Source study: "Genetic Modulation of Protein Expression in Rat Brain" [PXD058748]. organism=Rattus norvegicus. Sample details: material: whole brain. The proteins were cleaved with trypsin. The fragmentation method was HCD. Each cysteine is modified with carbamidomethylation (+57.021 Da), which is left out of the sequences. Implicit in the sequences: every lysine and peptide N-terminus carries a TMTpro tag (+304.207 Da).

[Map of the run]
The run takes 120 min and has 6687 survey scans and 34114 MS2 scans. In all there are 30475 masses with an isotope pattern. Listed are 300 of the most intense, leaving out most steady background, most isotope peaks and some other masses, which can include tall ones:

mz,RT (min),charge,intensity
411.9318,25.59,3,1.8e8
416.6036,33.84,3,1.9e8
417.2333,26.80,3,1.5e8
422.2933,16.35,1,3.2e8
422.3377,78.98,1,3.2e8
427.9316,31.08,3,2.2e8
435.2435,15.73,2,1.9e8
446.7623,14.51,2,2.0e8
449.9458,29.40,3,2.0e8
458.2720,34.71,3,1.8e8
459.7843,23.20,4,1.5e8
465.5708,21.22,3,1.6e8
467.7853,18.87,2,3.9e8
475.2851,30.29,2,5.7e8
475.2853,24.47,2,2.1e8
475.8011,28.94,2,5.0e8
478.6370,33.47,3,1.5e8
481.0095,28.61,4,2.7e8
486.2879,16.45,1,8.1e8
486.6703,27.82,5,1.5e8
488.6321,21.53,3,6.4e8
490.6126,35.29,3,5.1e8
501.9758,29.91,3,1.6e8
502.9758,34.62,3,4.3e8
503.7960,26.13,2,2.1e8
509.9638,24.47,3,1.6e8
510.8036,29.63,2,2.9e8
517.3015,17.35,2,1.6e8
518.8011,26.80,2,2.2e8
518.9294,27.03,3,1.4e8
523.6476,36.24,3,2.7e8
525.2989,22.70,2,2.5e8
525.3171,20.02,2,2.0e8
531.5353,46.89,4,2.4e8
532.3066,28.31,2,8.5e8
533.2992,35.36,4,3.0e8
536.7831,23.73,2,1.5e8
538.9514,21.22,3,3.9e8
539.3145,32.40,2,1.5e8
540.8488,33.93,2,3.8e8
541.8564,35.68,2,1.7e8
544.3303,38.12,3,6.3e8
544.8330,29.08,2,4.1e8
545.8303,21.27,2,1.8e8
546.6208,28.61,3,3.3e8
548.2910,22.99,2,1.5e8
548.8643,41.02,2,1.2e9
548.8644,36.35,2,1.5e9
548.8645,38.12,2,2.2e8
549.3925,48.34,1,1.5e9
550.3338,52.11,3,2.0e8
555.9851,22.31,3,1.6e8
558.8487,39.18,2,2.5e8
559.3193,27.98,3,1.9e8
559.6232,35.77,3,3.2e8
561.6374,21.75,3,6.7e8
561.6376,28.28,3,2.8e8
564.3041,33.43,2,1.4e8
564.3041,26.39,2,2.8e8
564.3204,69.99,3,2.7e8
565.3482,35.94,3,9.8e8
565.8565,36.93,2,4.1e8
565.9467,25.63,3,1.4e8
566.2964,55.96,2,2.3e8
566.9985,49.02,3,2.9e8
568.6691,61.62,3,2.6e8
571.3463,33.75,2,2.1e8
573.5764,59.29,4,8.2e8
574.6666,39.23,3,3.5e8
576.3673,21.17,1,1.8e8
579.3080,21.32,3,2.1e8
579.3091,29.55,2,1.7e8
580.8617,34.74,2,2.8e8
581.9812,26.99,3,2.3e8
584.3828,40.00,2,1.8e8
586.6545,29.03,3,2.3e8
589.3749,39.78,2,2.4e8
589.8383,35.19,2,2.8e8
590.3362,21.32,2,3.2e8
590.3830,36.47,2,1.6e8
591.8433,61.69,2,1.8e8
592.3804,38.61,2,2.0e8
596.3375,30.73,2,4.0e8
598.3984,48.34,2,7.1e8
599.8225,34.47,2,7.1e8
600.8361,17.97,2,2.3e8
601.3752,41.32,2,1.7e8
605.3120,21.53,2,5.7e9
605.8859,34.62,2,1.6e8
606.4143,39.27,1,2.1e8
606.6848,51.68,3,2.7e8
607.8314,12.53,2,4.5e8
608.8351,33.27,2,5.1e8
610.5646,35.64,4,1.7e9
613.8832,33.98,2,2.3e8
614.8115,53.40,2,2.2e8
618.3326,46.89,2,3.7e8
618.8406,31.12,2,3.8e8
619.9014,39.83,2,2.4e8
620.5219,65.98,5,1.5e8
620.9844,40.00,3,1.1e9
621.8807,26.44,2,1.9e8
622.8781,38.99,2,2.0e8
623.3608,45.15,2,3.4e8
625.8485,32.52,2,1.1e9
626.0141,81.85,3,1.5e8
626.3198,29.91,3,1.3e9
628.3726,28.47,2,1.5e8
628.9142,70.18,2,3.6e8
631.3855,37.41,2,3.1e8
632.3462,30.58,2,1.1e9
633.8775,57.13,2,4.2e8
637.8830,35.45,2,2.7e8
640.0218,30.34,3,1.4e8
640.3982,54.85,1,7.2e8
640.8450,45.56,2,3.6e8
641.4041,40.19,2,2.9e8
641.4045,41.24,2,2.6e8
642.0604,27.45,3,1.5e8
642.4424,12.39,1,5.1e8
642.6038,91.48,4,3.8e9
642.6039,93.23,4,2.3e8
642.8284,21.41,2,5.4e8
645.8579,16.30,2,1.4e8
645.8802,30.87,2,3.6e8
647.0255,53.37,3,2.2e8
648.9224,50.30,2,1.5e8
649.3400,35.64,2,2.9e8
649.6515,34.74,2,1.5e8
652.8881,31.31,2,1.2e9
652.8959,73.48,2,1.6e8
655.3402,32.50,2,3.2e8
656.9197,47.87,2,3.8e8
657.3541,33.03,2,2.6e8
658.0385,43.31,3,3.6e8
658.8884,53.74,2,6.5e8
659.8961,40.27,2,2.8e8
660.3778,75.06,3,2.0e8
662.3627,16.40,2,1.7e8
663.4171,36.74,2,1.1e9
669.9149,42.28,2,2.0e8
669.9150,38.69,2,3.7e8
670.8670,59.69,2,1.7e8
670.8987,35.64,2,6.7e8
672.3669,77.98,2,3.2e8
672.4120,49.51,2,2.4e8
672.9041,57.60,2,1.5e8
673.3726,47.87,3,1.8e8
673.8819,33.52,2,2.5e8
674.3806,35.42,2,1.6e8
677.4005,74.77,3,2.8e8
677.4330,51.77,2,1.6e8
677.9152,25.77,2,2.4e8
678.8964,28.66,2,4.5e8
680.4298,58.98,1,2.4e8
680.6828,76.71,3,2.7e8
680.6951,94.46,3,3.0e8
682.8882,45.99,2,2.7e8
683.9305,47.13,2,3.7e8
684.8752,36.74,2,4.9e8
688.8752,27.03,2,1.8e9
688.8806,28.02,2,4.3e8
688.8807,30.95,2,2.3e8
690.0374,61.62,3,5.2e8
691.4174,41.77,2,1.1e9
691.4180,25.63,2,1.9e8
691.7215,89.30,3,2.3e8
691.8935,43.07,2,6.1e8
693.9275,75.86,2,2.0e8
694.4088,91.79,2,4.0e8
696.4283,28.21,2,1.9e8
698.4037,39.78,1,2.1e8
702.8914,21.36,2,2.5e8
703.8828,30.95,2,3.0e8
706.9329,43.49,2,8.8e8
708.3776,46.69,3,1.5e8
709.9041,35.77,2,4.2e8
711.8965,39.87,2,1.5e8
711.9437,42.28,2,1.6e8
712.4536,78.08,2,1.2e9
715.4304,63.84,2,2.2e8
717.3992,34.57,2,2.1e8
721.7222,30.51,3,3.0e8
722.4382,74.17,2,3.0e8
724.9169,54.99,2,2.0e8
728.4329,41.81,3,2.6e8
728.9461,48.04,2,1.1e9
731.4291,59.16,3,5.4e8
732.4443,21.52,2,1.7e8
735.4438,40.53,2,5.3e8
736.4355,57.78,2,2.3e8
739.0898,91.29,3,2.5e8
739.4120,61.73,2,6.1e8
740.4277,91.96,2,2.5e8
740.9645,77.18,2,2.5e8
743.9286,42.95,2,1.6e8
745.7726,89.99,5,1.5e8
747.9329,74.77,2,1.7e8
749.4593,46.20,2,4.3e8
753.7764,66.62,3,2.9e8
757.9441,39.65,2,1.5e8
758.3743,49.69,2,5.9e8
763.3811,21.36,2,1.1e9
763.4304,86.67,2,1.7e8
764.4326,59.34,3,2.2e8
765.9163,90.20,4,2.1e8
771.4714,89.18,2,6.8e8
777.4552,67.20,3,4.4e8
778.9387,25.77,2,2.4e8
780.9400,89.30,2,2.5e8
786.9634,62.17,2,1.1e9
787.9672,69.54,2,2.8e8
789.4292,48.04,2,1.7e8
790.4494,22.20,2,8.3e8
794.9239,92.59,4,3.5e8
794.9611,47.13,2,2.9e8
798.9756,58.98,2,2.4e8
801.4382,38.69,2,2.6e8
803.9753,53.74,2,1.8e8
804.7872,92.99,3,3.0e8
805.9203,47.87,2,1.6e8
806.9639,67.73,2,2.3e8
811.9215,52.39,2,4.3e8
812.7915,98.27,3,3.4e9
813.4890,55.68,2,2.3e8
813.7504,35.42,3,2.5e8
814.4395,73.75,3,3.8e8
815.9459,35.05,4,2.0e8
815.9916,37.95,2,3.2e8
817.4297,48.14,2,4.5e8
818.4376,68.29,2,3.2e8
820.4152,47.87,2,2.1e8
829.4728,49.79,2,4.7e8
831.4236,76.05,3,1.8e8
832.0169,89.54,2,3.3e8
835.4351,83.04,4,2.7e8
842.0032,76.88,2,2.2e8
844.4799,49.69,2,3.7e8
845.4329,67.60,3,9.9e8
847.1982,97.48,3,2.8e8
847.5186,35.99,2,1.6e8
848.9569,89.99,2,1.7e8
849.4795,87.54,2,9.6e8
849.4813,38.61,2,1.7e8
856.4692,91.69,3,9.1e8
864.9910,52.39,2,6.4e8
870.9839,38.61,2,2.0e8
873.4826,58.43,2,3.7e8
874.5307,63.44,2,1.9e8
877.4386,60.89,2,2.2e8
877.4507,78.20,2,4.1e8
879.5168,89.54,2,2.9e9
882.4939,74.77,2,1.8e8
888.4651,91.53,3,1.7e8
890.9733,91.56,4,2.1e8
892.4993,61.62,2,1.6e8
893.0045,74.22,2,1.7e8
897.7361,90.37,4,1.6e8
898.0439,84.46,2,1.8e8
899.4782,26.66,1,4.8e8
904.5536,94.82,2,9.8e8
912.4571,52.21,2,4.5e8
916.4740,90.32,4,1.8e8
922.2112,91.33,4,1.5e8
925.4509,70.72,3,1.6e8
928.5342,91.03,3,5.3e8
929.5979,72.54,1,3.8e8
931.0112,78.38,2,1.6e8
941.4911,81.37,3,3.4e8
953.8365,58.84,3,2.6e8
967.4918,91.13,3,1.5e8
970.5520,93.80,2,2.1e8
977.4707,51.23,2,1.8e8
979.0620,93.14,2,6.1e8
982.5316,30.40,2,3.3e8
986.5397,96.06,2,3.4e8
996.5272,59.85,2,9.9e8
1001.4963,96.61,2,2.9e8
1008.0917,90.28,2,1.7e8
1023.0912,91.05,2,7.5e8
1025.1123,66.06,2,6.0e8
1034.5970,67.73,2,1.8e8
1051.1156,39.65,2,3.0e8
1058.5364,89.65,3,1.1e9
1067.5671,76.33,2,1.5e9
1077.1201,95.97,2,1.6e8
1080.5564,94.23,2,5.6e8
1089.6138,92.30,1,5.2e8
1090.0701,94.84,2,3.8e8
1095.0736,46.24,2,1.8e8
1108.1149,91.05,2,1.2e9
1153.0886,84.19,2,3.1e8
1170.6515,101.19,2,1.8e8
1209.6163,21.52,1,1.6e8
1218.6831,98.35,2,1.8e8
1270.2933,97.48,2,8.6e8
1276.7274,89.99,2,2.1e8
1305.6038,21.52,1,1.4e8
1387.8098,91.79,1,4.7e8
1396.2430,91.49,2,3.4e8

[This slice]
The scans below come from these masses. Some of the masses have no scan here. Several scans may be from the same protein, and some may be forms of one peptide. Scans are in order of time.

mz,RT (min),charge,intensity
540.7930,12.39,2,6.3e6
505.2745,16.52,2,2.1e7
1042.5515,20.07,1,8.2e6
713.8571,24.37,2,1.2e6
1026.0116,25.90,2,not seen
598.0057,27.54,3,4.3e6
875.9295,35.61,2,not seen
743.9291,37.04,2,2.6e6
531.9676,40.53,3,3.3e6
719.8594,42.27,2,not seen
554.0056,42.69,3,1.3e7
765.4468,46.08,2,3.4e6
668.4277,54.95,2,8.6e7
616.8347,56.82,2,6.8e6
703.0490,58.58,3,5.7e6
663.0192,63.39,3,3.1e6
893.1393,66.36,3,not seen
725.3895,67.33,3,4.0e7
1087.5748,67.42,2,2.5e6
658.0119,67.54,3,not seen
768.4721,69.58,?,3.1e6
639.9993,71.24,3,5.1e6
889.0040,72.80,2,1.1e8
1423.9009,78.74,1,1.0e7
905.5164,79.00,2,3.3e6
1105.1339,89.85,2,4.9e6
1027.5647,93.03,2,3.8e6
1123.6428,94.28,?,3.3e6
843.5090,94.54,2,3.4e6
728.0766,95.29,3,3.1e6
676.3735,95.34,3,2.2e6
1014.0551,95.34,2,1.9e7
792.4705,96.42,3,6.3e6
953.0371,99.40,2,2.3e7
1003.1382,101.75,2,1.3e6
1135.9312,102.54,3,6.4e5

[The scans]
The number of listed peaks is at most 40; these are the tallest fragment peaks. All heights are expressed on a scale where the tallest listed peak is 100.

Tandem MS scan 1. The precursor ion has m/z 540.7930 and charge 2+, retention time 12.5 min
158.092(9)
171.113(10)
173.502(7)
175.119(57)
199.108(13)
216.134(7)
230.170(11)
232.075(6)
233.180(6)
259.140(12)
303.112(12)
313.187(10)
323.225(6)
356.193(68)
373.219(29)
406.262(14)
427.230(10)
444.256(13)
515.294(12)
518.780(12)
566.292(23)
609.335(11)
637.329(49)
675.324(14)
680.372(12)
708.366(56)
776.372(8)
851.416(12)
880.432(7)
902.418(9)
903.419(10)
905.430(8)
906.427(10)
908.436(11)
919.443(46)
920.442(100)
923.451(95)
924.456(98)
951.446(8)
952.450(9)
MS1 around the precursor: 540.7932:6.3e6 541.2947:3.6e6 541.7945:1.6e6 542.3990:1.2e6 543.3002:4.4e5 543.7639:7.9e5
Peptide call: TCAAPTR
Confidence in the match: 99%
Labelled peaks: {"175.12": "y1", "373.22": "y3", "444.26": "y4", "515.29": "y5", "675.32": "y6", "406.26": "b1", "566.29": "b2", "637.33": "b3", "708.37": "b4", "158.09": "y1-NH3", "259.14": "y2-NH3", "356.19": "y3-NH3", "427.23": "y4-NH3", "609.34": "a3", "680.37": "a4", "171.11": "internal PT-CO", "199.11": "internal PT", "232.08": "internal CA", "303.11": "internal CAA"}

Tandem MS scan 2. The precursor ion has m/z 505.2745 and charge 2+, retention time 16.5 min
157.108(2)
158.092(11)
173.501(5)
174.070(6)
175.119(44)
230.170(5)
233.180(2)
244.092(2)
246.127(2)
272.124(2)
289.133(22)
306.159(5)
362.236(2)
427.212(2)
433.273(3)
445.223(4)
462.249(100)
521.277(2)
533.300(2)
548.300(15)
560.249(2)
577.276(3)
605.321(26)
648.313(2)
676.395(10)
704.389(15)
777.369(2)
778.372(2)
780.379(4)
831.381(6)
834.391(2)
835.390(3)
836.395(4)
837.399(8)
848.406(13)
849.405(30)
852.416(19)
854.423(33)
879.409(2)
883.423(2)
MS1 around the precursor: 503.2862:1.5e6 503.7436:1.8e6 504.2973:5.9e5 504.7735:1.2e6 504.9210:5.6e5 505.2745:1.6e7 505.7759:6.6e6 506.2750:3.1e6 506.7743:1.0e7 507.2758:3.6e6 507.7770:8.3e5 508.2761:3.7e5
Peptide call: GADGVMR
Confidence in the match: 99%
Labelled peaks: {"175.12": "y1", "306.16": "y2", "462.25": "y4", "577.28": "y5", "648.31": "y6", "362.24": "b1", "433.27": "b2", "548.30": "b3", "605.32": "b4", "704.39": "b5", "157.11": "y1-H2O", "158.09": "y1-NH3", "289.13": "y2-NH3", "445.22": "y4-NH3", "560.25": "y5-NH3", "676.40": "a5", "244.09": "internal ADG", "272.12": "internal DGV"}

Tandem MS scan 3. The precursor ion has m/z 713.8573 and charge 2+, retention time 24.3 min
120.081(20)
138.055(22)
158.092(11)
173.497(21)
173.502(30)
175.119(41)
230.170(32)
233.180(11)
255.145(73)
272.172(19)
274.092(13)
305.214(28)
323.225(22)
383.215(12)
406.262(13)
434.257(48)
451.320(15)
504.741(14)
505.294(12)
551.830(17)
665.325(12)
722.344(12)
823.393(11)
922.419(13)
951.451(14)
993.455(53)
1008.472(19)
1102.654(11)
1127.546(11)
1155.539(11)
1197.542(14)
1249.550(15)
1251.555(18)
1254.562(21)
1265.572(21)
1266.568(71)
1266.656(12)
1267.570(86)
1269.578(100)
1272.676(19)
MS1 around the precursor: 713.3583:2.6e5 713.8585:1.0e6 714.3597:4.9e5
Peptide call: EACGTQGFPR
Confidence in the match: 99%
Labelled peaks: {"175.12": "y1", "272.17": "y2", "922.42": "y8", "993.46": "y9", "434.26": "b1", "505.29": "b2", "665.33": "b3", "722.34": "b4", "823.39": "b5", "951.45": "b6", "1008.47": "b7", "1155.54": "b8", "158.09": "y1-NH3", "255.15": "y2-NH3", "406.26": "a1", "1127.55": "a8", "120.08": "imm(F)", "305.21": "tag ion"}

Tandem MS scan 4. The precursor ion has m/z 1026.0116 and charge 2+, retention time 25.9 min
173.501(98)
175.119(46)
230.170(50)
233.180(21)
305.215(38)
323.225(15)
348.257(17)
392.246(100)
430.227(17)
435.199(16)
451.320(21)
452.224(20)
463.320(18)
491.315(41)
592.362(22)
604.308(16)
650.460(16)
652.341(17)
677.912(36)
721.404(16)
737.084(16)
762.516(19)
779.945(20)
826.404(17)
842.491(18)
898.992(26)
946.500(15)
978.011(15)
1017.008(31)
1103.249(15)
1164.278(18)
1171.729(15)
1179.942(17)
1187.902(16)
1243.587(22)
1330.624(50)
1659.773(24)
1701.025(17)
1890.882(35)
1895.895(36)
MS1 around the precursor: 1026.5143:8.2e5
Peptide call: SVTESSTQTSSSINYR
Confidence in the match: 99%
Labelled peaks: {"175.12": "y1", "452.22": "y3", "652.34": "y5", "826.40": "y7", "1243.59": "y11", "1330.62": "y12", "1659.77": "y15", "392.25": "b1", "491.32": "b2", "592.36": "b3", "721.40": "b4", "435.20": "y3-NH3", "463.32": "a2", "1017.01": "precursor-H2O²⁺", "305.22": "tag ion"}

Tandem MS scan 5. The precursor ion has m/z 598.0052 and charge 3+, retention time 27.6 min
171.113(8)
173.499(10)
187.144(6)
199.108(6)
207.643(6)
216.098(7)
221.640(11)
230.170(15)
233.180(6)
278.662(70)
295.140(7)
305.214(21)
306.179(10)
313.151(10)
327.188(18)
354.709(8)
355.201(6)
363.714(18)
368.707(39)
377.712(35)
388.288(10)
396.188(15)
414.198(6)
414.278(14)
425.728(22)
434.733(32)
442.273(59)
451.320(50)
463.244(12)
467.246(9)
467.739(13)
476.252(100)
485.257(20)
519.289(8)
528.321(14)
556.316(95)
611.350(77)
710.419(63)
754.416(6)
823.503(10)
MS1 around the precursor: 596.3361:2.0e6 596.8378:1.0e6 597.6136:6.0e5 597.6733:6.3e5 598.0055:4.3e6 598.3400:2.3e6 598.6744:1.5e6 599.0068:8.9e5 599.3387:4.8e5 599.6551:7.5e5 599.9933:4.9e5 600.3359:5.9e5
Peptide call: HNPTNTIVCK
Confidence in the match: 99%
Labelled peaks: {"451.32": "y1", "611.35": "y2", "306.18": "y2²⁺", "710.42": "y3", "823.50": "y4", "442.27": "b1", "221.64": "b1²⁺", "556.32": "b2", "278.66": "b2²⁺", "327.19": "b3²⁺", "754.42": "b4", "377.71": "b4²⁺", "434.73": "b5²⁺", "485.26": "b6²⁺", "368.71": "b4-H2O²⁺", "425.73": "b5-H2O²⁺", "476.25": "b6-H2O²⁺", "414.28": "a1", "528.32": "a2", "171.11": "internal PT-CO", "199.11": "internal PT", "216.10": "internal TN", "295.14": "internal NPT-H2O", "313.15": "internal NPT", "414.20": "internal PTNT", "305.21": "tag ion"}

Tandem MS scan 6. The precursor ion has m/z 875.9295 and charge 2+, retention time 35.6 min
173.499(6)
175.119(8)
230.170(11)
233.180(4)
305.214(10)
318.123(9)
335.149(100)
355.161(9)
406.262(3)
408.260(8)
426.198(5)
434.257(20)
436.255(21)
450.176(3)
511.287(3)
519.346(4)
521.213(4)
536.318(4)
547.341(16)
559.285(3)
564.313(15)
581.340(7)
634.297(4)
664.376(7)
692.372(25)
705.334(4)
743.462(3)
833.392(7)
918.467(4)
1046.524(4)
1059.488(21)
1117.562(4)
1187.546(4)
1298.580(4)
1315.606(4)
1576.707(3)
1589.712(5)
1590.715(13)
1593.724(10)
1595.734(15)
Peptide call: MQQPEQALADCR
Confidence in the match: 99%
Labelled peaks: {"175.12": "y1", "335.15": "y2", "450.18": "y3", "521.21": "y4", "634.30": "y5", "705.33": "y6", "833.39": "y7", "1059.49": "y9", "1187.55": "y10", "1315.61": "y11", "436.26": "b1", "564.31": "b2", "692.37": "b3", "918.47": "b5", "1046.52": "b6", "1117.56": "b7", "318.12": "y2-NH3", "1298.58": "y11-NH3", "408.26": "a1", "536.32": "a2", "664.38": "a3", "355.16": "internal QPE", "426.20": "internal PEQA", "305.21": "tag ion"}

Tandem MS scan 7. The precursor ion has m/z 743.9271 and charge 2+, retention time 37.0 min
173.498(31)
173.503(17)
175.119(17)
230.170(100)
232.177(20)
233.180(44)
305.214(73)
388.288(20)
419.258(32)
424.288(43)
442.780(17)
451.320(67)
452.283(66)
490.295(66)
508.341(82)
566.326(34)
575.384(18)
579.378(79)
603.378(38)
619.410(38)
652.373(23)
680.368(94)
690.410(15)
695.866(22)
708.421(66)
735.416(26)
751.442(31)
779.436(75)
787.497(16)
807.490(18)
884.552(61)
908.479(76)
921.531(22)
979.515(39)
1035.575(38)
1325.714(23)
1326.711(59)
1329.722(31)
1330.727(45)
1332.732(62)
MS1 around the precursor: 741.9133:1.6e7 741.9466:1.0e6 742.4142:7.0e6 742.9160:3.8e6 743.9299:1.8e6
Peptide call: FNNVEAGK
Confidence in the match: 99%
Labelled peaks: {"451.32": "y1", "508.34": "y2", "579.38": "y3", "708.42": "y4", "807.49": "y5", "921.53": "y6", "1035.58": "y7", "452.28": "b1", "566.33": "b2", "680.37": "b3", "779.44": "b4", "908.48": "b5", "979.52": "b6", "690.41": "y4-H2O", "424.29": "a1", "652.37": "a3", "751.44": "a4", "735.42": "precursor-NH3²⁺", "305.21": "tag ion"}

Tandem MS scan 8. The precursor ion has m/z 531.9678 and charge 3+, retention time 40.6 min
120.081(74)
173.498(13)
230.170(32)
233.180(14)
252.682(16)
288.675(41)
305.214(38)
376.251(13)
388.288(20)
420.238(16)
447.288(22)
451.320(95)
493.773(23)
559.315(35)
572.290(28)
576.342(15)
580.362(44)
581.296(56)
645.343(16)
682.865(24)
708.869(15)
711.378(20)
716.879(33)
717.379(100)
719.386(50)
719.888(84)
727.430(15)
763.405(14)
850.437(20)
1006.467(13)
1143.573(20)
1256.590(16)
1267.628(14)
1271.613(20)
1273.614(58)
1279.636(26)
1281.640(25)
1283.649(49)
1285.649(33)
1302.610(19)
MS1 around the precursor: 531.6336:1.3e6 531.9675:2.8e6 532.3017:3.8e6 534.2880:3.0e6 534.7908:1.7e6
Peptide call: RDFGSFEK
Confidence in the match: 98%
Labelled peaks: {"451.32": "y1", "580.36": "y2", "727.43": "y3", "576.34": "b2", "288.68": "b2²⁺", "1143.57": "b7", "572.29": "b7²⁺", "559.32": "b2-NH3", "763.41": "b4-NH3", "850.44": "b5-NH3", "120.08": "imm(F)", "305.21": "tag ion"}

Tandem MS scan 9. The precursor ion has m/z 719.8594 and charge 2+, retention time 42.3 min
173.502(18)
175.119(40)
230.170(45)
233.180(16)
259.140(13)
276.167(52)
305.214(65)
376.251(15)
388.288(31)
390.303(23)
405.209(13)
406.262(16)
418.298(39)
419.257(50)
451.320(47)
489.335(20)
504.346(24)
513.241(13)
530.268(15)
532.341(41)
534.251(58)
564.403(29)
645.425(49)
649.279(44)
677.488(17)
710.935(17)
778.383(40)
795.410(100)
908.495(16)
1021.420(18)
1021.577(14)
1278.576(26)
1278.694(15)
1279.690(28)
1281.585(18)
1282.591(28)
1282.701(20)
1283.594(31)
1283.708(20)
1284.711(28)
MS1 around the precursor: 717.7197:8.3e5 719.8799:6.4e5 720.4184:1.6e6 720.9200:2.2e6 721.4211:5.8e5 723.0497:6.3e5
Peptide call: IAWDDEETR
Confidence in the match: 99%
Labelled peaks: {"175.12": "y1", "276.17": "y2", "405.21": "y3", "534.25": "y4", "649.28": "y5", "1021.42": "y8", "418.30": "b1", "489.34": "b2", "259.14": "y2-NH3", "390.30": "a1", "305.21": "tag ion"}

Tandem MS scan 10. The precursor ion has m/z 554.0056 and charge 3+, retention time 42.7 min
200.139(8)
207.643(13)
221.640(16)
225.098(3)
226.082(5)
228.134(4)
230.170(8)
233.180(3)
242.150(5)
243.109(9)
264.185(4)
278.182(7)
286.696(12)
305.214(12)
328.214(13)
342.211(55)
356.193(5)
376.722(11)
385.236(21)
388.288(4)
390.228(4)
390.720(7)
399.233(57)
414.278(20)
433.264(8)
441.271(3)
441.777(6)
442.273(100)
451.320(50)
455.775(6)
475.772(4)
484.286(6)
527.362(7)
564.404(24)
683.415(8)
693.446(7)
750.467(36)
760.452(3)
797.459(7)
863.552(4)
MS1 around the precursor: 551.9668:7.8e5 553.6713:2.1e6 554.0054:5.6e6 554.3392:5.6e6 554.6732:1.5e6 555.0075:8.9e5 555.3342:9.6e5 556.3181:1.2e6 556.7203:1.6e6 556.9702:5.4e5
Peptide call: HIQNIGEIK
Confidence in the match: 99%
Labelled peaks: {"451.32": "y1", "564.40": "y2", "693.45": "y3", "750.47": "y4", "863.55": "y5", "442.27": "b1", "221.64": "b1²⁺", "278.18": "b2²⁺", "683.42": "b3", "342.21": "b3²⁺", "797.46": "b4", "399.23": "b4²⁺", "455.78": "b5²⁺", "484.29": "b6²⁺", "390.23": "b4-H2O²⁺", "390.72": "b4-NH3²⁺", "475.77": "b6-NH3²⁺", "414.28": "a1", "527.36": "a2", "200.14": "internal NI-CO", "228.13": "internal NI", "242.15": "internal IQ", "243.11": "internal QN", "356.19": "internal IQN", "305.21": "tag ion"}

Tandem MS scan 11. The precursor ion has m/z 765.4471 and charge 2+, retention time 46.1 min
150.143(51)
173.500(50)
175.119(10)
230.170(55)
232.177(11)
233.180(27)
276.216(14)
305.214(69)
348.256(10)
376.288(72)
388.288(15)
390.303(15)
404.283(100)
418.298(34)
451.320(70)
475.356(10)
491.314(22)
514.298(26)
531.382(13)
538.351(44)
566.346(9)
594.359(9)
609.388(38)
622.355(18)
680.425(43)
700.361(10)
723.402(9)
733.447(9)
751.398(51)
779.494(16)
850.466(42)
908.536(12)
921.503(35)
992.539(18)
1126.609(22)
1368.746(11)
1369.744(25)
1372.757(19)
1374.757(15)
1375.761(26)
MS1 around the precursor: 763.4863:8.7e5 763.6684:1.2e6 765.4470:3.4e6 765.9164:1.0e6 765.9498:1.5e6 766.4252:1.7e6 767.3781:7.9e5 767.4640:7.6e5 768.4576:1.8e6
Peptide call: VSMEVAASK
Confidence in the match: 99%
Labelled peaks: {"451.32": "y1", "538.35": "y2", "609.39": "y3", "680.43": "y4", "779.49": "y5", "908.54": "y6", "1126.61": "y8", "404.28": "b1", "491.31": "b2", "622.36": "b3", "751.40": "b4", "850.47": "b5", "921.50": "b6", "992.54": "b7", "376.29": "a1", "594.36": "a3", "723.40": "a4", "305.21": "tag ion"}

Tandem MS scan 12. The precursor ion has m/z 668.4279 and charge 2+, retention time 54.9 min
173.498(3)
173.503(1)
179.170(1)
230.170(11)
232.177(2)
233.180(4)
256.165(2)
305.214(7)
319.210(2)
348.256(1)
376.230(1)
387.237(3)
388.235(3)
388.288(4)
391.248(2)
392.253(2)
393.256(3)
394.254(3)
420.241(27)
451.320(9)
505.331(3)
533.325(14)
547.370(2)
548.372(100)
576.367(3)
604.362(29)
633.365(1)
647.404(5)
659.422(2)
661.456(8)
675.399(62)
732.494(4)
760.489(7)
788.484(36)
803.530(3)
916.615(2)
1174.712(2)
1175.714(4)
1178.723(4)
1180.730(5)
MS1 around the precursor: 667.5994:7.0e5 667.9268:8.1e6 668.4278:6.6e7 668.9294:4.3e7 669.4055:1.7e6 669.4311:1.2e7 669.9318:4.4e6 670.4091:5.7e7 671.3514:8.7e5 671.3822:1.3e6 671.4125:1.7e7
Peptide call: DLAAIPK
Confidence in the match: 90%
Close rivals: DLAALPK, 5%
I/L variants: identical fragment masses.
Labelled peaks under the best match: {"451.32": "y1", "548.37": "y2", "661.46": "y3", "732.49": "y4", "803.53": "y5", "916.62": "y6", "420.24": "b1", "533.33": "b2", "604.36": "b3", "675.40": "b4", "788.48": "b5", "505.33": "a2", "576.37": "a3", "647.40": "a4", "760.49": "a5", "659.42": "precursor-H2O²⁺", "256.17": "internal LAA", "305.21": "tag ion"}

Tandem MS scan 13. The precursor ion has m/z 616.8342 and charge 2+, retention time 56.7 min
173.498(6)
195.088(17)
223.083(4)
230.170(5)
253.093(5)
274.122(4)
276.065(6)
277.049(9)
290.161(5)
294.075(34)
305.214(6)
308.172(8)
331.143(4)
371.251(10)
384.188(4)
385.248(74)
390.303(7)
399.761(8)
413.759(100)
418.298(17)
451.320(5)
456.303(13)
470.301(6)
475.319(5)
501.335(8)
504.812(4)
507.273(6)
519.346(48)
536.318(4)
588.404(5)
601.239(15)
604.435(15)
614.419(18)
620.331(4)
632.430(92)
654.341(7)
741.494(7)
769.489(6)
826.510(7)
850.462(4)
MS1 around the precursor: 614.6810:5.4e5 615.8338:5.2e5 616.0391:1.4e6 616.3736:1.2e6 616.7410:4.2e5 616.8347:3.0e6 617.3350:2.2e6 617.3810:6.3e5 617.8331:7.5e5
Peptide call: LTLHGLCD
Confidence in the match: 99%
Labelled peaks: {"294.08": "y2", "601.24": "y5", "418.30": "b1", "519.35": "b2", "632.43": "b3", "769.49": "b4", "385.25": "b4²⁺", "826.51": "b5", "413.76": "b5²⁺", "470.30": "b6²⁺", "276.07": "y2-H2O", "501.34": "b2-H2O", "614.42": "b3-H2O", "390.30": "a1", "604.44": "a3", "741.49": "a4", "195.09": "internal HG", "274.12": "internal LC", "308.17": "internal LHG", "331.14": "internal GLC", "305.21": "tag ion"}

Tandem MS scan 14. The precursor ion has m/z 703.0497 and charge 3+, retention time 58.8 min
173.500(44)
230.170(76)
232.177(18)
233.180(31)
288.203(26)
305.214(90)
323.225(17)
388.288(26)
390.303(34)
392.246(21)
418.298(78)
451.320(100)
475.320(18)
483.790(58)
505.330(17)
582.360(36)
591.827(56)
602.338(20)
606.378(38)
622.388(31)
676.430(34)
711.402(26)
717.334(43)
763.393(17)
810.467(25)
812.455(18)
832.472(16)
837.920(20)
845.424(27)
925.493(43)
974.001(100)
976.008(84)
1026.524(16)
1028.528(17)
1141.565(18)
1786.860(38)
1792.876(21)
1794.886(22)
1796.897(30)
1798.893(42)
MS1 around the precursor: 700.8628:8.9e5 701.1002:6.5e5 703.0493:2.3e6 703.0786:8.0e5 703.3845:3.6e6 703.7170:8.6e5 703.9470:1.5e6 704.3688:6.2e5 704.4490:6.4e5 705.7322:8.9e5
Peptide call: LGFTSDTDRVEMK
Confidence in the match: 99%
Labelled peaks: {"451.32": "y1", "582.36": "y2", "711.40": "y3", "483.79": "y5²⁺", "591.83": "y7²⁺", "845.42": "y12²⁺", "418.30": "b1", "475.32": "b2", "622.39": "b3", "810.47": "b5", "925.49": "b6", "1141.57": "b8", "763.39": "b11²⁺", "390.30": "a1", "305.21": "tag ion"}

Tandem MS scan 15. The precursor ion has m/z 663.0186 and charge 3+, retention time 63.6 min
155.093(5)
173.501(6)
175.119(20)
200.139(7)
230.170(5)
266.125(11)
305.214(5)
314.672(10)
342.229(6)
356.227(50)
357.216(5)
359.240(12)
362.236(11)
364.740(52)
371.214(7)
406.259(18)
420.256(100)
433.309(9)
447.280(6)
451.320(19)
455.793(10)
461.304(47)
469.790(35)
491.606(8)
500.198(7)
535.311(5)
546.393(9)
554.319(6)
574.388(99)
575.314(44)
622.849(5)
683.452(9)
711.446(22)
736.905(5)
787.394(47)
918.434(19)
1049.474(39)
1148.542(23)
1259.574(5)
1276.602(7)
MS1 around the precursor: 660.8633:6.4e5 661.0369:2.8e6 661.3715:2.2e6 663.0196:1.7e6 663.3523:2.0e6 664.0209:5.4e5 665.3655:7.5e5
Peptide call: GVLHQVMMPDSEALR
Confidence in the match: 99%
Labelled peaks: {"175.12": "y1", "359.24": "y3", "575.31": "y5", "787.39": "y7", "918.43": "y8", "1049.47": "y9", "1148.54": "y10", "1276.60": "y11", "362.24": "b1", "461.30": "b2", "574.39": "b3", "711.45": "b4", "356.23": "b4²⁺", "420.26": "b5²⁺", "469.79": "b6²⁺", "535.31": "b7²⁺", "1259.57": "y11-NH3", "433.31": "a2", "546.39": "a3", "683.45": "a4", "266.13": "internal HQ", "500.20": "internal PDSEA", "305.21": "tag ion"}

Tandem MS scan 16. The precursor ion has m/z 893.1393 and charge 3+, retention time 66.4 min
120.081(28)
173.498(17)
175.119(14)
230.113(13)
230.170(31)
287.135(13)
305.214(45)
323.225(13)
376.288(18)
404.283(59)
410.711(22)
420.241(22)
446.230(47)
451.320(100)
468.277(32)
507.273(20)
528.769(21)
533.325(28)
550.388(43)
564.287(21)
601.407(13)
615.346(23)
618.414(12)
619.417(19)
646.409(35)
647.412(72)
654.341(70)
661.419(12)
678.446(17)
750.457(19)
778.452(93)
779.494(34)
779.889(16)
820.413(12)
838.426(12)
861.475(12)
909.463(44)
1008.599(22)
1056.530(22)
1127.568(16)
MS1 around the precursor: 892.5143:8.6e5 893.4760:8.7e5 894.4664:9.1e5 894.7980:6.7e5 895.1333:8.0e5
Peptide call: DSFPSAFASGAAQQTQTQVK
Confidence in the match: 99%
Labelled peaks: {"451.32": "y1", "550.39": "y2", "678.45": "y3", "779.49": "y4", "1008.60": "y6", "420.24": "b1", "507.27": "b2", "654.34": "b3", "838.43": "b5", "909.46": "b6", "1056.53": "b7", "1127.57": "b8", "661.42": "y3-NH3", "820.41": "b5-H2O", "230.11": "internal QT", "287.14": "internal ASGA", "120.08": "imm(F)", "305.21": "tag ion"}

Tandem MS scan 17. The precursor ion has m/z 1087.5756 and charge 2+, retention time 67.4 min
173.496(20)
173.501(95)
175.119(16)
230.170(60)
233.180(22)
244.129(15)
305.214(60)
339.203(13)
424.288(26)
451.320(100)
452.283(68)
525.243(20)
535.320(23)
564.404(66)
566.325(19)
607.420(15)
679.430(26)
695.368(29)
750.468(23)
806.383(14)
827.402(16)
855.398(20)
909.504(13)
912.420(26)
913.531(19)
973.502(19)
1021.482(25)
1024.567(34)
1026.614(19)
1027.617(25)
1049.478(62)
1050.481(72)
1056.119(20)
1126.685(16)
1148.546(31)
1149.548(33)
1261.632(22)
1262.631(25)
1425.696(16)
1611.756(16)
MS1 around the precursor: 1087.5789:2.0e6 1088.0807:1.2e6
Peptide call: FNECGHVLYADIK
Confidence in the match: 99%
Labelled peaks: {"451.32": "y1", "564.40": "y2", "679.43": "y3", "750.47": "y4", "913.53": "y5", "1026.61": "y6", "452.28": "b1", "566.33": "b2", "695.37": "b3", "855.40": "b4", "912.42": "b5", "1049.48": "b6", "525.24": "b6²⁺", "1148.55": "b7", "1261.63": "b8", "424.29": "a1", "827.40": "a4", "1021.48": "a6", "305.21": "tag ion", "1027.62": "y6 iso1", "1050.48": "b6 iso1", "1149.55": "b7 iso1", "1262.63": "b8 iso1"}

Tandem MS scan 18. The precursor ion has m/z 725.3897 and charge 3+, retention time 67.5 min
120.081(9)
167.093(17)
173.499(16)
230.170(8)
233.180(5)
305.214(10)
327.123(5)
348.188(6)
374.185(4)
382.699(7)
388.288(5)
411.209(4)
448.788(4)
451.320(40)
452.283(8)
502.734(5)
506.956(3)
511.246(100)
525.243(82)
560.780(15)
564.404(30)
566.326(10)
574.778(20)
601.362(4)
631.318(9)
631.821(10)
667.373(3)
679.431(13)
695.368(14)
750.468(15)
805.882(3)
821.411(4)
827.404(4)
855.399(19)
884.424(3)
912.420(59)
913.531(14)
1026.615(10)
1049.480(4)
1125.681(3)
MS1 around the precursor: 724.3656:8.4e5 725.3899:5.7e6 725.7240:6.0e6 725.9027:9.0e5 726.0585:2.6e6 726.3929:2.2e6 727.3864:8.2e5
Same neutral mass as scan 17, in a different charge state and at about the same time. Recurring here: scan 17's b6, b6²⁺, y1, y2, y3, y4, y5 and y6.
Peptide call: FNECGHVLYADIK
Confidence in the match: 99%
Labelled peaks: {"451.32": "y1", "564.40": "y2", "679.43": "y3", "750.47": "y4", "913.53": "y5", "1026.62": "y6", "1125.68": "y7", "452.28": "b1", "566.33": "b2", "695.37": "b3", "855.40": "b4", "912.42": "b5", "1049.48": "b6", "525.24": "b6²⁺", "574.78": "b7²⁺", "631.32": "b8²⁺", "805.88": "b11²⁺", "667.37": "a3", "827.40": "a4", "884.42": "a5", "120.08": "imm(F)", "305.21": "tag ion", "631.82": "b8²⁺ iso1"}

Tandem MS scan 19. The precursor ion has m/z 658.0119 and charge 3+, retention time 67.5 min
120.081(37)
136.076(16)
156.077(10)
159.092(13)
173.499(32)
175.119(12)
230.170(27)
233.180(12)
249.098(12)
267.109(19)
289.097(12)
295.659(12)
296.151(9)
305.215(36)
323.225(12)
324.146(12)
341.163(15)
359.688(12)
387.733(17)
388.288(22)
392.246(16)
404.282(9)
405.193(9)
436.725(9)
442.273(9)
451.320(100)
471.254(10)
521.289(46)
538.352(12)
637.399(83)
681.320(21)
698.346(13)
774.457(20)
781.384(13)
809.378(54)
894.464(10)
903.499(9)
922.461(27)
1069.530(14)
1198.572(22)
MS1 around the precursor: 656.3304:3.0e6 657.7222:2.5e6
Peptide call: SECQLFEHWK
Confidence in the match: 99%
Labelled peaks: {"451.32": "y1", "637.40": "y2", "774.46": "y3", "387.73": "y3²⁺", "903.50": "y4", "392.25": "b1", "521.29": "b2", "681.32": "b3", "809.38": "b4", "922.46": "b5", "1069.53": "b6", "1198.57": "b7", "781.38": "a4", "894.46": "a5", "249.10": "internal EH-H2O", "267.11": "internal EH", "289.10": "internal CQ", "296.15": "internal HW-CO", "324.15": "internal HW", "120.08": "imm(F)", "159.09": "imm(W)", "305.22": "tag ion"}

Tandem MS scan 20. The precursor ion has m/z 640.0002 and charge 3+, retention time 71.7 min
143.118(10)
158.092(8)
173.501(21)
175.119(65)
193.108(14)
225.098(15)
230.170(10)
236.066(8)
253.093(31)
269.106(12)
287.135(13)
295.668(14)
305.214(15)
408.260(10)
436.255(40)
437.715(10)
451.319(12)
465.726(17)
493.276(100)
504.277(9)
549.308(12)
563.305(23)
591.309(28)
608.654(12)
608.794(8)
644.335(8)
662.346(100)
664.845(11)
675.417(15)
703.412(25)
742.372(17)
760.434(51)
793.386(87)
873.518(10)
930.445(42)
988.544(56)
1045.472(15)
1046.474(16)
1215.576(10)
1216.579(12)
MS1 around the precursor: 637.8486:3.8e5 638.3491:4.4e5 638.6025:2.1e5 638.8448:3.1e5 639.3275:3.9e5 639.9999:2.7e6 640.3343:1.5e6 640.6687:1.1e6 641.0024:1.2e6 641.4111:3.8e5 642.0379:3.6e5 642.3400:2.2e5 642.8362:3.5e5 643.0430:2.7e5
Peptide call: MGPLGLDHMASSIER
Confidence in the match: 99%
Labelled peaks: {"175.12": "y1", "504.28": "y4", "591.31": "y5", "662.35": "y6", "793.39": "y7", "930.45": "y8", "465.73": "y8²⁺", "1045.47": "y9", "1215.58": "y11", "436.26": "b1", "493.28": "b2", "703.41": "b4", "760.43": "b5", "873.52": "b6", "988.54": "b7", "563.31": "b8²⁺", "158.09": "y1-NH3", "287.14": "y2-NH3", "644.34": "y6-H2O", "742.37": "b12-H2O²⁺", "408.26": "a1", "675.42": "a4", "225.10": "internal DH-CO", "253.09": "internal DH", "269.11": "internal HM", "305.21": "tag ion", "1046.47": "y9 iso1", "1216.58": "y11 iso1"}

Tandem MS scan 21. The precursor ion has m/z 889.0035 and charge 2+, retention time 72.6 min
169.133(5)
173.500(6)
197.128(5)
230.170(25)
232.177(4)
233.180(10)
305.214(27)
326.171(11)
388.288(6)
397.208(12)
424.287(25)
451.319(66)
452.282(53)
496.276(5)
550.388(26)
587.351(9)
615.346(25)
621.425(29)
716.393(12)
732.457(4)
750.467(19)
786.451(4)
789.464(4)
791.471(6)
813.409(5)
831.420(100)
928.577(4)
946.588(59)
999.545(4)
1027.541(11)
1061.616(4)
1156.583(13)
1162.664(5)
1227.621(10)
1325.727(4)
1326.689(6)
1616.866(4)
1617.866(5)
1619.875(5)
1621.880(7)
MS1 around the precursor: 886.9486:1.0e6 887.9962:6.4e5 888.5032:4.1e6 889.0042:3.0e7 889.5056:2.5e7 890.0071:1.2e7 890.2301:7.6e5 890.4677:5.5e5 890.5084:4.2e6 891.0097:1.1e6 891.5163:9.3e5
Peptide call: FYTDPVEAVK
Confidence in the match: 99%
Labelled peaks: {"451.32": "y1", "550.39": "y2", "621.43": "y3", "750.47": "y4", "946.59": "y6", "1061.62": "y7", "1162.66": "y8", "1325.73": "y9", "452.28": "b1", "615.35": "b2", "716.39": "b3", "831.42": "b4", "1027.54": "b6", "1156.58": "b7", "1227.62": "b8", "1326.69": "b9", "732.46": "y4-H2O", "928.58": "y6-H2O", "813.41": "b4-H2O", "424.29": "a1", "587.35": "a2", "999.55": "a6", "169.13": "internal PV-CO", "197.13": "internal PV", "326.17": "internal PVE", "397.21": "internal PVEA", "496.28": "internal PVEAV", "305.21": "tag ion"}

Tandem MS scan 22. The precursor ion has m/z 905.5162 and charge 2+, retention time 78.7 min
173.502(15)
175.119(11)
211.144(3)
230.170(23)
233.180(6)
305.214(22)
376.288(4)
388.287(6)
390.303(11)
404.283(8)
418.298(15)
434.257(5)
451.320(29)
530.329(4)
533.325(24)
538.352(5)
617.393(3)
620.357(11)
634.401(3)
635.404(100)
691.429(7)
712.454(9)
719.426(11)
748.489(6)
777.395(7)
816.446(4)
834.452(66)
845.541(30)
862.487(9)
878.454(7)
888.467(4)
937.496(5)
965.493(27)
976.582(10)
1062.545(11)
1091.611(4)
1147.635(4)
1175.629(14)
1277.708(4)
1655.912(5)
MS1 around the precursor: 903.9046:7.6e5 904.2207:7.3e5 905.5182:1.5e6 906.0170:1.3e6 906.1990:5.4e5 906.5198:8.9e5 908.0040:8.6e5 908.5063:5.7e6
Peptide call: LDSVDMPLPSK
Confidence in the match: 99%
Labelled peaks: {"451.32": "y1", "538.35": "y2", "635.40": "y3", "748.49": "y4", "845.54": "y5", "976.58": "y6", "1091.61": "y7", "1277.71": "y9", "418.30": "b1", "533.33": "b2", "620.36": "b3", "719.43": "b4", "834.45": "b5", "965.49": "b6", "1062.55": "b7", "1175.63": "b8", "617.39": "y3-H2O", "816.45": "b5-H2O", "390.30": "a1", "691.43": "a4", "937.50": "a6", "1147.64": "a8", "211.14": "internal PL", "305.21": "tag ion"}

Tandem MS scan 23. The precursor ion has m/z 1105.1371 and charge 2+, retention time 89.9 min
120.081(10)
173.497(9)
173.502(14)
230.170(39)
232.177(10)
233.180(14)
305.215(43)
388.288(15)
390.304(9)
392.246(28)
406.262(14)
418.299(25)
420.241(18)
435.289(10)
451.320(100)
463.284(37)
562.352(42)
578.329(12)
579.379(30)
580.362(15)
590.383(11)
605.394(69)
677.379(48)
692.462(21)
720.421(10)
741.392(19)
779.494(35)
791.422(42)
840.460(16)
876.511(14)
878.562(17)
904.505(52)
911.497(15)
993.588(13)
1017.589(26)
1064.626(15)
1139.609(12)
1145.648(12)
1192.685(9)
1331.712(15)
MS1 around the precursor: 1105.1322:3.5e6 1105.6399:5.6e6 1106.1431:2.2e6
Peptide call: SAVDNLLQADVSLQK
Confidence in the match: 99%
Labelled peaks: {"451.32": "y1", "579.38": "y2", "692.46": "y3", "779.49": "y4", "878.56": "y5", "993.59": "y6", "1064.63": "y7", "1192.69": "y8", "392.25": "b1", "463.28": "b2", "562.35": "b3", "677.38": "b4", "791.42": "b5", "904.51": "b6", "1017.59": "b7", "1145.65": "b8", "1331.71": "b10", "435.29": "a2", "876.51": "a6", "305.22": "tag ion"}

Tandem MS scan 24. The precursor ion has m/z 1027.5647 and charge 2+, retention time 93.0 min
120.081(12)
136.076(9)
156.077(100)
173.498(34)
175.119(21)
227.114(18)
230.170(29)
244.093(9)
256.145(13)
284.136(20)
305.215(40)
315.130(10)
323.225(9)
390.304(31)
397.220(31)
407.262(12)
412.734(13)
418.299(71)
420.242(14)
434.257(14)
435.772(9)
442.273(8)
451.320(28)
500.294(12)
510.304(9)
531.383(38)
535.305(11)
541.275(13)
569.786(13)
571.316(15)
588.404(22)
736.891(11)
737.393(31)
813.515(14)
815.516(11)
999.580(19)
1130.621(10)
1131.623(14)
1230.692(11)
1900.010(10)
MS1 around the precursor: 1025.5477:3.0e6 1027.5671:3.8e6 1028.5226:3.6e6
Peptide call: ETVQNEAYLGLPIFR
Confidence in the match: 85%
Labelled peaks: {"175.12": "y1", "815.52": "y7", "434.26": "b1", "535.31": "b2", "120.08": "imm(F)", "136.08": "imm(Y)", "305.22": "tag ion"}

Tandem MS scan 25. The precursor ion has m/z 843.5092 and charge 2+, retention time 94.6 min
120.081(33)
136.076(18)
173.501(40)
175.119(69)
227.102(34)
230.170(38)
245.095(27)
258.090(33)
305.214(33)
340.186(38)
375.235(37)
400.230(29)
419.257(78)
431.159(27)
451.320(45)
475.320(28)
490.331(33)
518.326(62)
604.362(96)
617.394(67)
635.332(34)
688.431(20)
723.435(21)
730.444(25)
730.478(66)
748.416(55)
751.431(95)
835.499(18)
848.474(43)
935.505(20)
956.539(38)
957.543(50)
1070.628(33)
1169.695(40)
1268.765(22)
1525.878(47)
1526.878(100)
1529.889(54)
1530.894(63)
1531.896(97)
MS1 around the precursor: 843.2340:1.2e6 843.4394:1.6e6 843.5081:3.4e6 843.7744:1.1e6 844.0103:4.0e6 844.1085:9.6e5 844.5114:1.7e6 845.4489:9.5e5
Peptide call: NVVLPELIELSR
Confidence in the match: 99%
Labelled peaks: {"175.12": "y1", "375.24": "y3", "730.44": "y6", "956.54": "y8", "419.26": "b1", "518.33": "b2", "617.39": "b3", "730.48": "b4", "490.33": "a2", "340.19": "internal LPE", "305.21": "tag ion"}

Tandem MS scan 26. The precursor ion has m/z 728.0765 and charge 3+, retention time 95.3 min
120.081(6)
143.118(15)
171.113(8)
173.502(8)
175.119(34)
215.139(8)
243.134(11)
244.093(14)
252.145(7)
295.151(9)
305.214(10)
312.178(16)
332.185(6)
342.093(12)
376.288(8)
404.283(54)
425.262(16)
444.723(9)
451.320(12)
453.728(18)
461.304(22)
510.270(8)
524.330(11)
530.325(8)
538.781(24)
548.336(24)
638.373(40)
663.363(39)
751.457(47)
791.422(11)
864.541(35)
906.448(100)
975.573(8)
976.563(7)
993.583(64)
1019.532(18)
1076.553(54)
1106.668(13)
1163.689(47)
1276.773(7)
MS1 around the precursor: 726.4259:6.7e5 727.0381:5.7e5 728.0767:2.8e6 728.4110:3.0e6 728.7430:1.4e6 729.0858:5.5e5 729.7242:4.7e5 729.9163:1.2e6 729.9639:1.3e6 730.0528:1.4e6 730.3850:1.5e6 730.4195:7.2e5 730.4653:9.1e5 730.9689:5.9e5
Peptide call: VGSDQDLGIELLNVLHR
Confidence in the match: 99%
Labelled peaks: {"175.12": "y1", "312.18": "y2", "425.26": "y3", "524.33": "y4", "638.37": "y5", "751.46": "y6", "864.54": "y7", "993.58": "y8", "1106.67": "y9", "1163.69": "y10", "1276.77": "y11", "404.28": "b1", "461.30": "b2", "548.34": "b3", "663.36": "b4", "791.42": "b5", "906.45": "b6", "1019.53": "b7", "1076.55": "b8", "295.15": "y2-NH3", "975.57": "y8-H2O", "976.56": "y8-NH3", "530.33": "b3-H2O", "376.29": "a1", "143.12": "internal LG-CO", "171.11": "internal LG", "215.14": "internal IE-CO", "243.13": "internal IE", "244.09": "internal DQ", "305.21": "tag ion"}

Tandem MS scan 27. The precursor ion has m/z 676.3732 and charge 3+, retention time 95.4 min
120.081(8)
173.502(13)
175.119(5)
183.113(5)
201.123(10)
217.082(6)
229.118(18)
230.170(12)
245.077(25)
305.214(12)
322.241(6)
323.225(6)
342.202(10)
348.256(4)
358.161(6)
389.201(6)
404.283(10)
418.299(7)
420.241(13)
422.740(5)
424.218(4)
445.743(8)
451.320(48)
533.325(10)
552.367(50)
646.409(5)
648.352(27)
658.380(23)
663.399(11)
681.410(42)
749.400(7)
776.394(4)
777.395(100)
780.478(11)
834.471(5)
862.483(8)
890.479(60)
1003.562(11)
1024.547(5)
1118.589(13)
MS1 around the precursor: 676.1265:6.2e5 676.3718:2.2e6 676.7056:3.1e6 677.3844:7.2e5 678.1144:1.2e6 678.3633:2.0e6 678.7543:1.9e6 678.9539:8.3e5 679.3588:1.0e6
Peptide call: DLDELLDEVETK
Confidence in the match: 99%
Labelled peaks: {"451.32": "y1", "552.37": "y2", "681.41": "y3", "780.48": "y4", "1024.55": "y6", "420.24": "b1", "533.33": "b2", "648.35": "b3", "777.40": "b4", "890.48": "b5", "1003.56": "b6", "1118.59": "b7", "663.40": "y3-H2O", "749.40": "a4", "862.48": "a5", "201.12": "internal LD-CO", "217.08": "internal DE-CO", "229.12": "internal LD", "245.08": "internal DE", "342.20": "internal LLD", "358.16": "internal LDE", "305.21": "tag ion"}

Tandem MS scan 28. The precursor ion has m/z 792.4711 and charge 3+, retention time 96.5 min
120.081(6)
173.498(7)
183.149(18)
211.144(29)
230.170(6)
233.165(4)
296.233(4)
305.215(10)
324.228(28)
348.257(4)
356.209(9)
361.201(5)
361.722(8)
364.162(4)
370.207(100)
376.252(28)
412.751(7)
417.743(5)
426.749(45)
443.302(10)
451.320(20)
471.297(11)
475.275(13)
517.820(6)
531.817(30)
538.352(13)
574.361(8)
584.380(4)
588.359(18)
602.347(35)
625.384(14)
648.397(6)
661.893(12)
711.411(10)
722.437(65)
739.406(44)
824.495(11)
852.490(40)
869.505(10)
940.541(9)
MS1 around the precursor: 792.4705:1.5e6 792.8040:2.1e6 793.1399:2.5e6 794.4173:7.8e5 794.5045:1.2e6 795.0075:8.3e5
Peptide call: APEHIPLLFIAFPSSK
Confidence in the match: 99%
Labelled peaks: {"451.32": "y1", "538.35": "y2", "625.38": "y3", "722.44": "y4", "361.72": "y4²⁺", "869.51": "y5", "940.54": "y6", "376.25": "b1", "602.35": "b3", "739.41": "b4", "370.21": "b4²⁺", "852.49": "b5", "426.75": "b5²⁺", "475.28": "b6²⁺", "531.82": "b7²⁺", "588.36": "b8²⁺", "661.89": "b9²⁺", "361.20": "b4-H2O²⁺", "417.74": "b5-H2O²⁺", "348.26": "a1", "711.41": "a4", "824.50": "a5", "183.15": "internal IP-CO", "211.14": "internal IP", "324.23": "internal IPL", "364.16": "internal PEH", "471.30": "internal PLLF", "584.38": "internal PLLFI", "120.08": "imm(F)", "305.22": "tag ion"}

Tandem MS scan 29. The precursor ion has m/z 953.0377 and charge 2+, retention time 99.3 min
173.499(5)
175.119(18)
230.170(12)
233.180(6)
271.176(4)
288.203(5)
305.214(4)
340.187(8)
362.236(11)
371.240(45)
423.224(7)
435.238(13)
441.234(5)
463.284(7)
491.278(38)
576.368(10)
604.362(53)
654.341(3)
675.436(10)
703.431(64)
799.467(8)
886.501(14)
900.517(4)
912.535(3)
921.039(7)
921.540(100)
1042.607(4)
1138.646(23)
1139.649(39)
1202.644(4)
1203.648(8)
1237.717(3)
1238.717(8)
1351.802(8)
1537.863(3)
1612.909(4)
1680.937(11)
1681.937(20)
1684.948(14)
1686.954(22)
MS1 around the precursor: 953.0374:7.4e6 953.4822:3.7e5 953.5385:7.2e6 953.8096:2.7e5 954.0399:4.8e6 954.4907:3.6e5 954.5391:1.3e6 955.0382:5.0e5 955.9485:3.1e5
Peptide call: GELVPLETVLDM[+15.9949]LR
Confidence in the match: 99%
Labelled peaks: {"175.12": "y1", "288.20": "y2", "435.24": "y3", "1202.64": "y10", "362.24": "b1", "491.28": "b2", "604.36": "b3", "703.43": "b4", "1042.61": "b7", "271.18": "y2-NH3", "371.24": "y3-CH4SO", "799.47": "y7-CH4SO", "1138.65": "y10-CH4SO", "1237.72": "y11-CH4SO", "463.28": "a2", "576.37": "a3", "675.44": "a4", "921.04": "precursor-CH4SO²⁺", "340.19": "internal PLE", "441.23": "internal PLET", "305.21": "tag ion"}

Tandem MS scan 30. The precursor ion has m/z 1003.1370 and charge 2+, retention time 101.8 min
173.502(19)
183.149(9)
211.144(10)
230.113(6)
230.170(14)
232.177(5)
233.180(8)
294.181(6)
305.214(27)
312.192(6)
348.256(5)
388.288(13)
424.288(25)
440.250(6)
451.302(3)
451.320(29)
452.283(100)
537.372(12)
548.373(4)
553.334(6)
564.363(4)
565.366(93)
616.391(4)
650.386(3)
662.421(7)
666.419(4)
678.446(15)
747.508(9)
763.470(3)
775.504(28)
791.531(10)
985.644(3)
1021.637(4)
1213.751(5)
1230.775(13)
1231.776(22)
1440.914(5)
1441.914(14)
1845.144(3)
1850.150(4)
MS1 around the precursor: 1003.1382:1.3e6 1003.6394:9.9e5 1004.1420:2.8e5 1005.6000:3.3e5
Peptide call: FLPLPLTQLLNK
Confidence in the match: 99%
Labelled peaks: {"451.32": "y1", "678.45": "y3", "791.53": "y4", "1230.78": "y8", "452.28": "b1", "565.37": "b2", "662.42": "b3", "775.50": "b4", "985.64": "b6", "1440.91": "b10", "1213.75": "y8-NH3", "424.29": "a1", "537.37": "a2", "747.51": "a4", "183.15": "internal LP-CO", "211.14": "internal LP", "230.11": "internal TQ", "294.18": "internal PLT-H2O", "312.19": "internal PLT", "440.25": "internal PLTQ", "553.33": "internal PLTQL", "650.39": "internal PLPLTQ", "666.42": "internal PLTQLL", "305.21": "tag ion"}

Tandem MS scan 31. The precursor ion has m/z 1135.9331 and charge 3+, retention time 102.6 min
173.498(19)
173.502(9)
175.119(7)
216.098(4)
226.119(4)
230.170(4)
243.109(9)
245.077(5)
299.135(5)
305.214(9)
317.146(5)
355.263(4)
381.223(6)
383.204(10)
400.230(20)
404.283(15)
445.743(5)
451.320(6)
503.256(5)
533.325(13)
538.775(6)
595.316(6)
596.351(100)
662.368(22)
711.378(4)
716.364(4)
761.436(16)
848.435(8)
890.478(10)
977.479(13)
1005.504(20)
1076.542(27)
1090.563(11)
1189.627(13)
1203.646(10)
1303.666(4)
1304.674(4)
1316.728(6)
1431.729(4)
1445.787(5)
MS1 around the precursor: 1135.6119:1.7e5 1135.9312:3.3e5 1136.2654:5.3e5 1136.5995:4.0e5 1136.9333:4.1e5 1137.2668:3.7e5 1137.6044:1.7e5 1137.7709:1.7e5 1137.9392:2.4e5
Peptide call: VEEVEDAINQTSQTLQLLIEHDPVPQR
Confidence in the match: 99%
Labelled peaks: {"175.12": "y1", "400.23": "y3", "596.35": "y5", "711.38": "y6", "848.44": "y7", "977.48": "y8", "1090.56": "y9", "1203.65": "y10", "1316.73": "y11", "404.28": "b1", "533.33": "b2", "662.37": "b3", "761.44": "b4", "890.48": "b5", "1005.50": "b6", "1076.54": "b7", "1189.63": "b8", "1303.67": "b9", "1431.73": "b10", "383.20": "y3-NH3", "216.10": "internal SQ", "226.12": "internal PQ", "243.11": "internal NQ", "245.08": "internal ED", "299.14": "internal QTS-H2O", "317.15": "internal QTS", "305.21": "tag ion", "1304.67": "b9 iso1"}

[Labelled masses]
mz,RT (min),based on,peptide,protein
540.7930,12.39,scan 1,TCAAPTR,Ank1
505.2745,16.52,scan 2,GADGVMR,Snap91 (or a close relative)
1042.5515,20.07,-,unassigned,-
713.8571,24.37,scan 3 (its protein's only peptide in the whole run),EACGTQGFPR,Grin2c (rests on one peptide)
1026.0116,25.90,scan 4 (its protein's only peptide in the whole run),SVTESSTQTSSSINYR,Peg3 (rests on one peptide)
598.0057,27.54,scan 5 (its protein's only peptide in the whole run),HNPTNTIVCK,Osbpl10 (rests on one peptide)
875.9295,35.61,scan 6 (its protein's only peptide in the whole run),MQQPEQALADCR,Stub1 (rests on one peptide)
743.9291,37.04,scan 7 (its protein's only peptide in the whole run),FNNVEAGK,Hmgcs2 (rests on one peptide)
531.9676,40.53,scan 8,RDFGSFEK,Sod2
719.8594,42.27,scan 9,IAWDDEETR,Pcca
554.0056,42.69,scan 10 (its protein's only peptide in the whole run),HIQNIGEIK,Dennd5a (rests on one peptide)
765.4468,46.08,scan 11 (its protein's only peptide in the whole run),VSMEVAASK,Agpat3 (rests on one peptide)
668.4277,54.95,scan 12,DLAAIPK,Dmtn
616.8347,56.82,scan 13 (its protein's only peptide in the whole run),LTLHGLCD,Tpm3 (rests on one peptide)
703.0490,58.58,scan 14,LGFTSDTDRVEMK,Ank1
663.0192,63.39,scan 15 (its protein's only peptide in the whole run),GVLHQVMMPDSEALR,Dnajc11 (rests on one peptide)
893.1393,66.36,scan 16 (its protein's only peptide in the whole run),DSFPSAFASGAAQQTQTQVK,Synrg (rests on one peptide)
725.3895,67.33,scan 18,FNECGHVLYADIK,Hnrnpm
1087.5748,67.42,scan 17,FNECGHVLYADIK,Hnrnpm
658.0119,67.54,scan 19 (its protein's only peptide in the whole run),SECQLFEHWK,Abcc8 (rests on one peptide)
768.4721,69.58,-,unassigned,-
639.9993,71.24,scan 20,MGPLGLDHMASSIER,Hnrnpm
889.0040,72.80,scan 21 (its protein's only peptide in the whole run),FYTDPVEAVK,Oxct1 (rests on one peptide)
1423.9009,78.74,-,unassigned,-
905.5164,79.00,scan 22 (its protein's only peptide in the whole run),LDSVDMPLPSK,Dlgap4 (rests on one peptide)
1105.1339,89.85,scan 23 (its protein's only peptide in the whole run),SAVDNLLQADVSLQK,Abca1 (rests on one peptide)
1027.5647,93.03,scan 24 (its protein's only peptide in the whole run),ETVQNEAYLGLPIFR,Yju2 (rests on one peptide)
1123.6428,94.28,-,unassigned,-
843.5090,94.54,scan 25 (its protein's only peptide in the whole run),NVVLPELIELSR,Ppp4r4 (rests on one peptide)
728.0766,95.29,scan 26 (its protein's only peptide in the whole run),VGSDQDLGIELLNVLHR,Heatr5a (rests on one peptide)
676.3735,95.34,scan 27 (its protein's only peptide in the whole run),DLDELLDEVETK,Cfap418 (rests on one peptide)
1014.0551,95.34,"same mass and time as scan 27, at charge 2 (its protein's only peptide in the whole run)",DLDELLDEVETK,Cfap418 (rests on one peptide)
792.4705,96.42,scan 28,APEHIPLLFIAFPSSK,Retsat
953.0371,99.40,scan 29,GELVPLETVLDM[+15.9949]LR,Ak1
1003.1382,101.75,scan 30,FLPLPLTQLLNK,Retsat
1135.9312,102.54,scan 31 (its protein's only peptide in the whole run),VEEVEDAINQTSQTLQLLIEHDPVPQR,Limk2 (rests on one peptide)

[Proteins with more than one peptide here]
- Scans 1 and 14: 2 peptides of Ankyrin 1 (Ank1, A0A8I5ZJ94). These scans cover residues 983-989 and 1435-1447 of its 1908 residues.
- Scans 17, 18 and 20: 2 peptides of Heterogeneous nuclear ribonucleoprotein M (Hnrnpm, Q62826). These scans cover residues 417-431 and 633-645 of its 690 residues.
- Scans 28 and 30: 2 peptides of All-trans-retinol 13,14-reductase (Retsat, A0ABK0LTG2). These scans cover residues 212-223 and 430-445 of its 625 residues.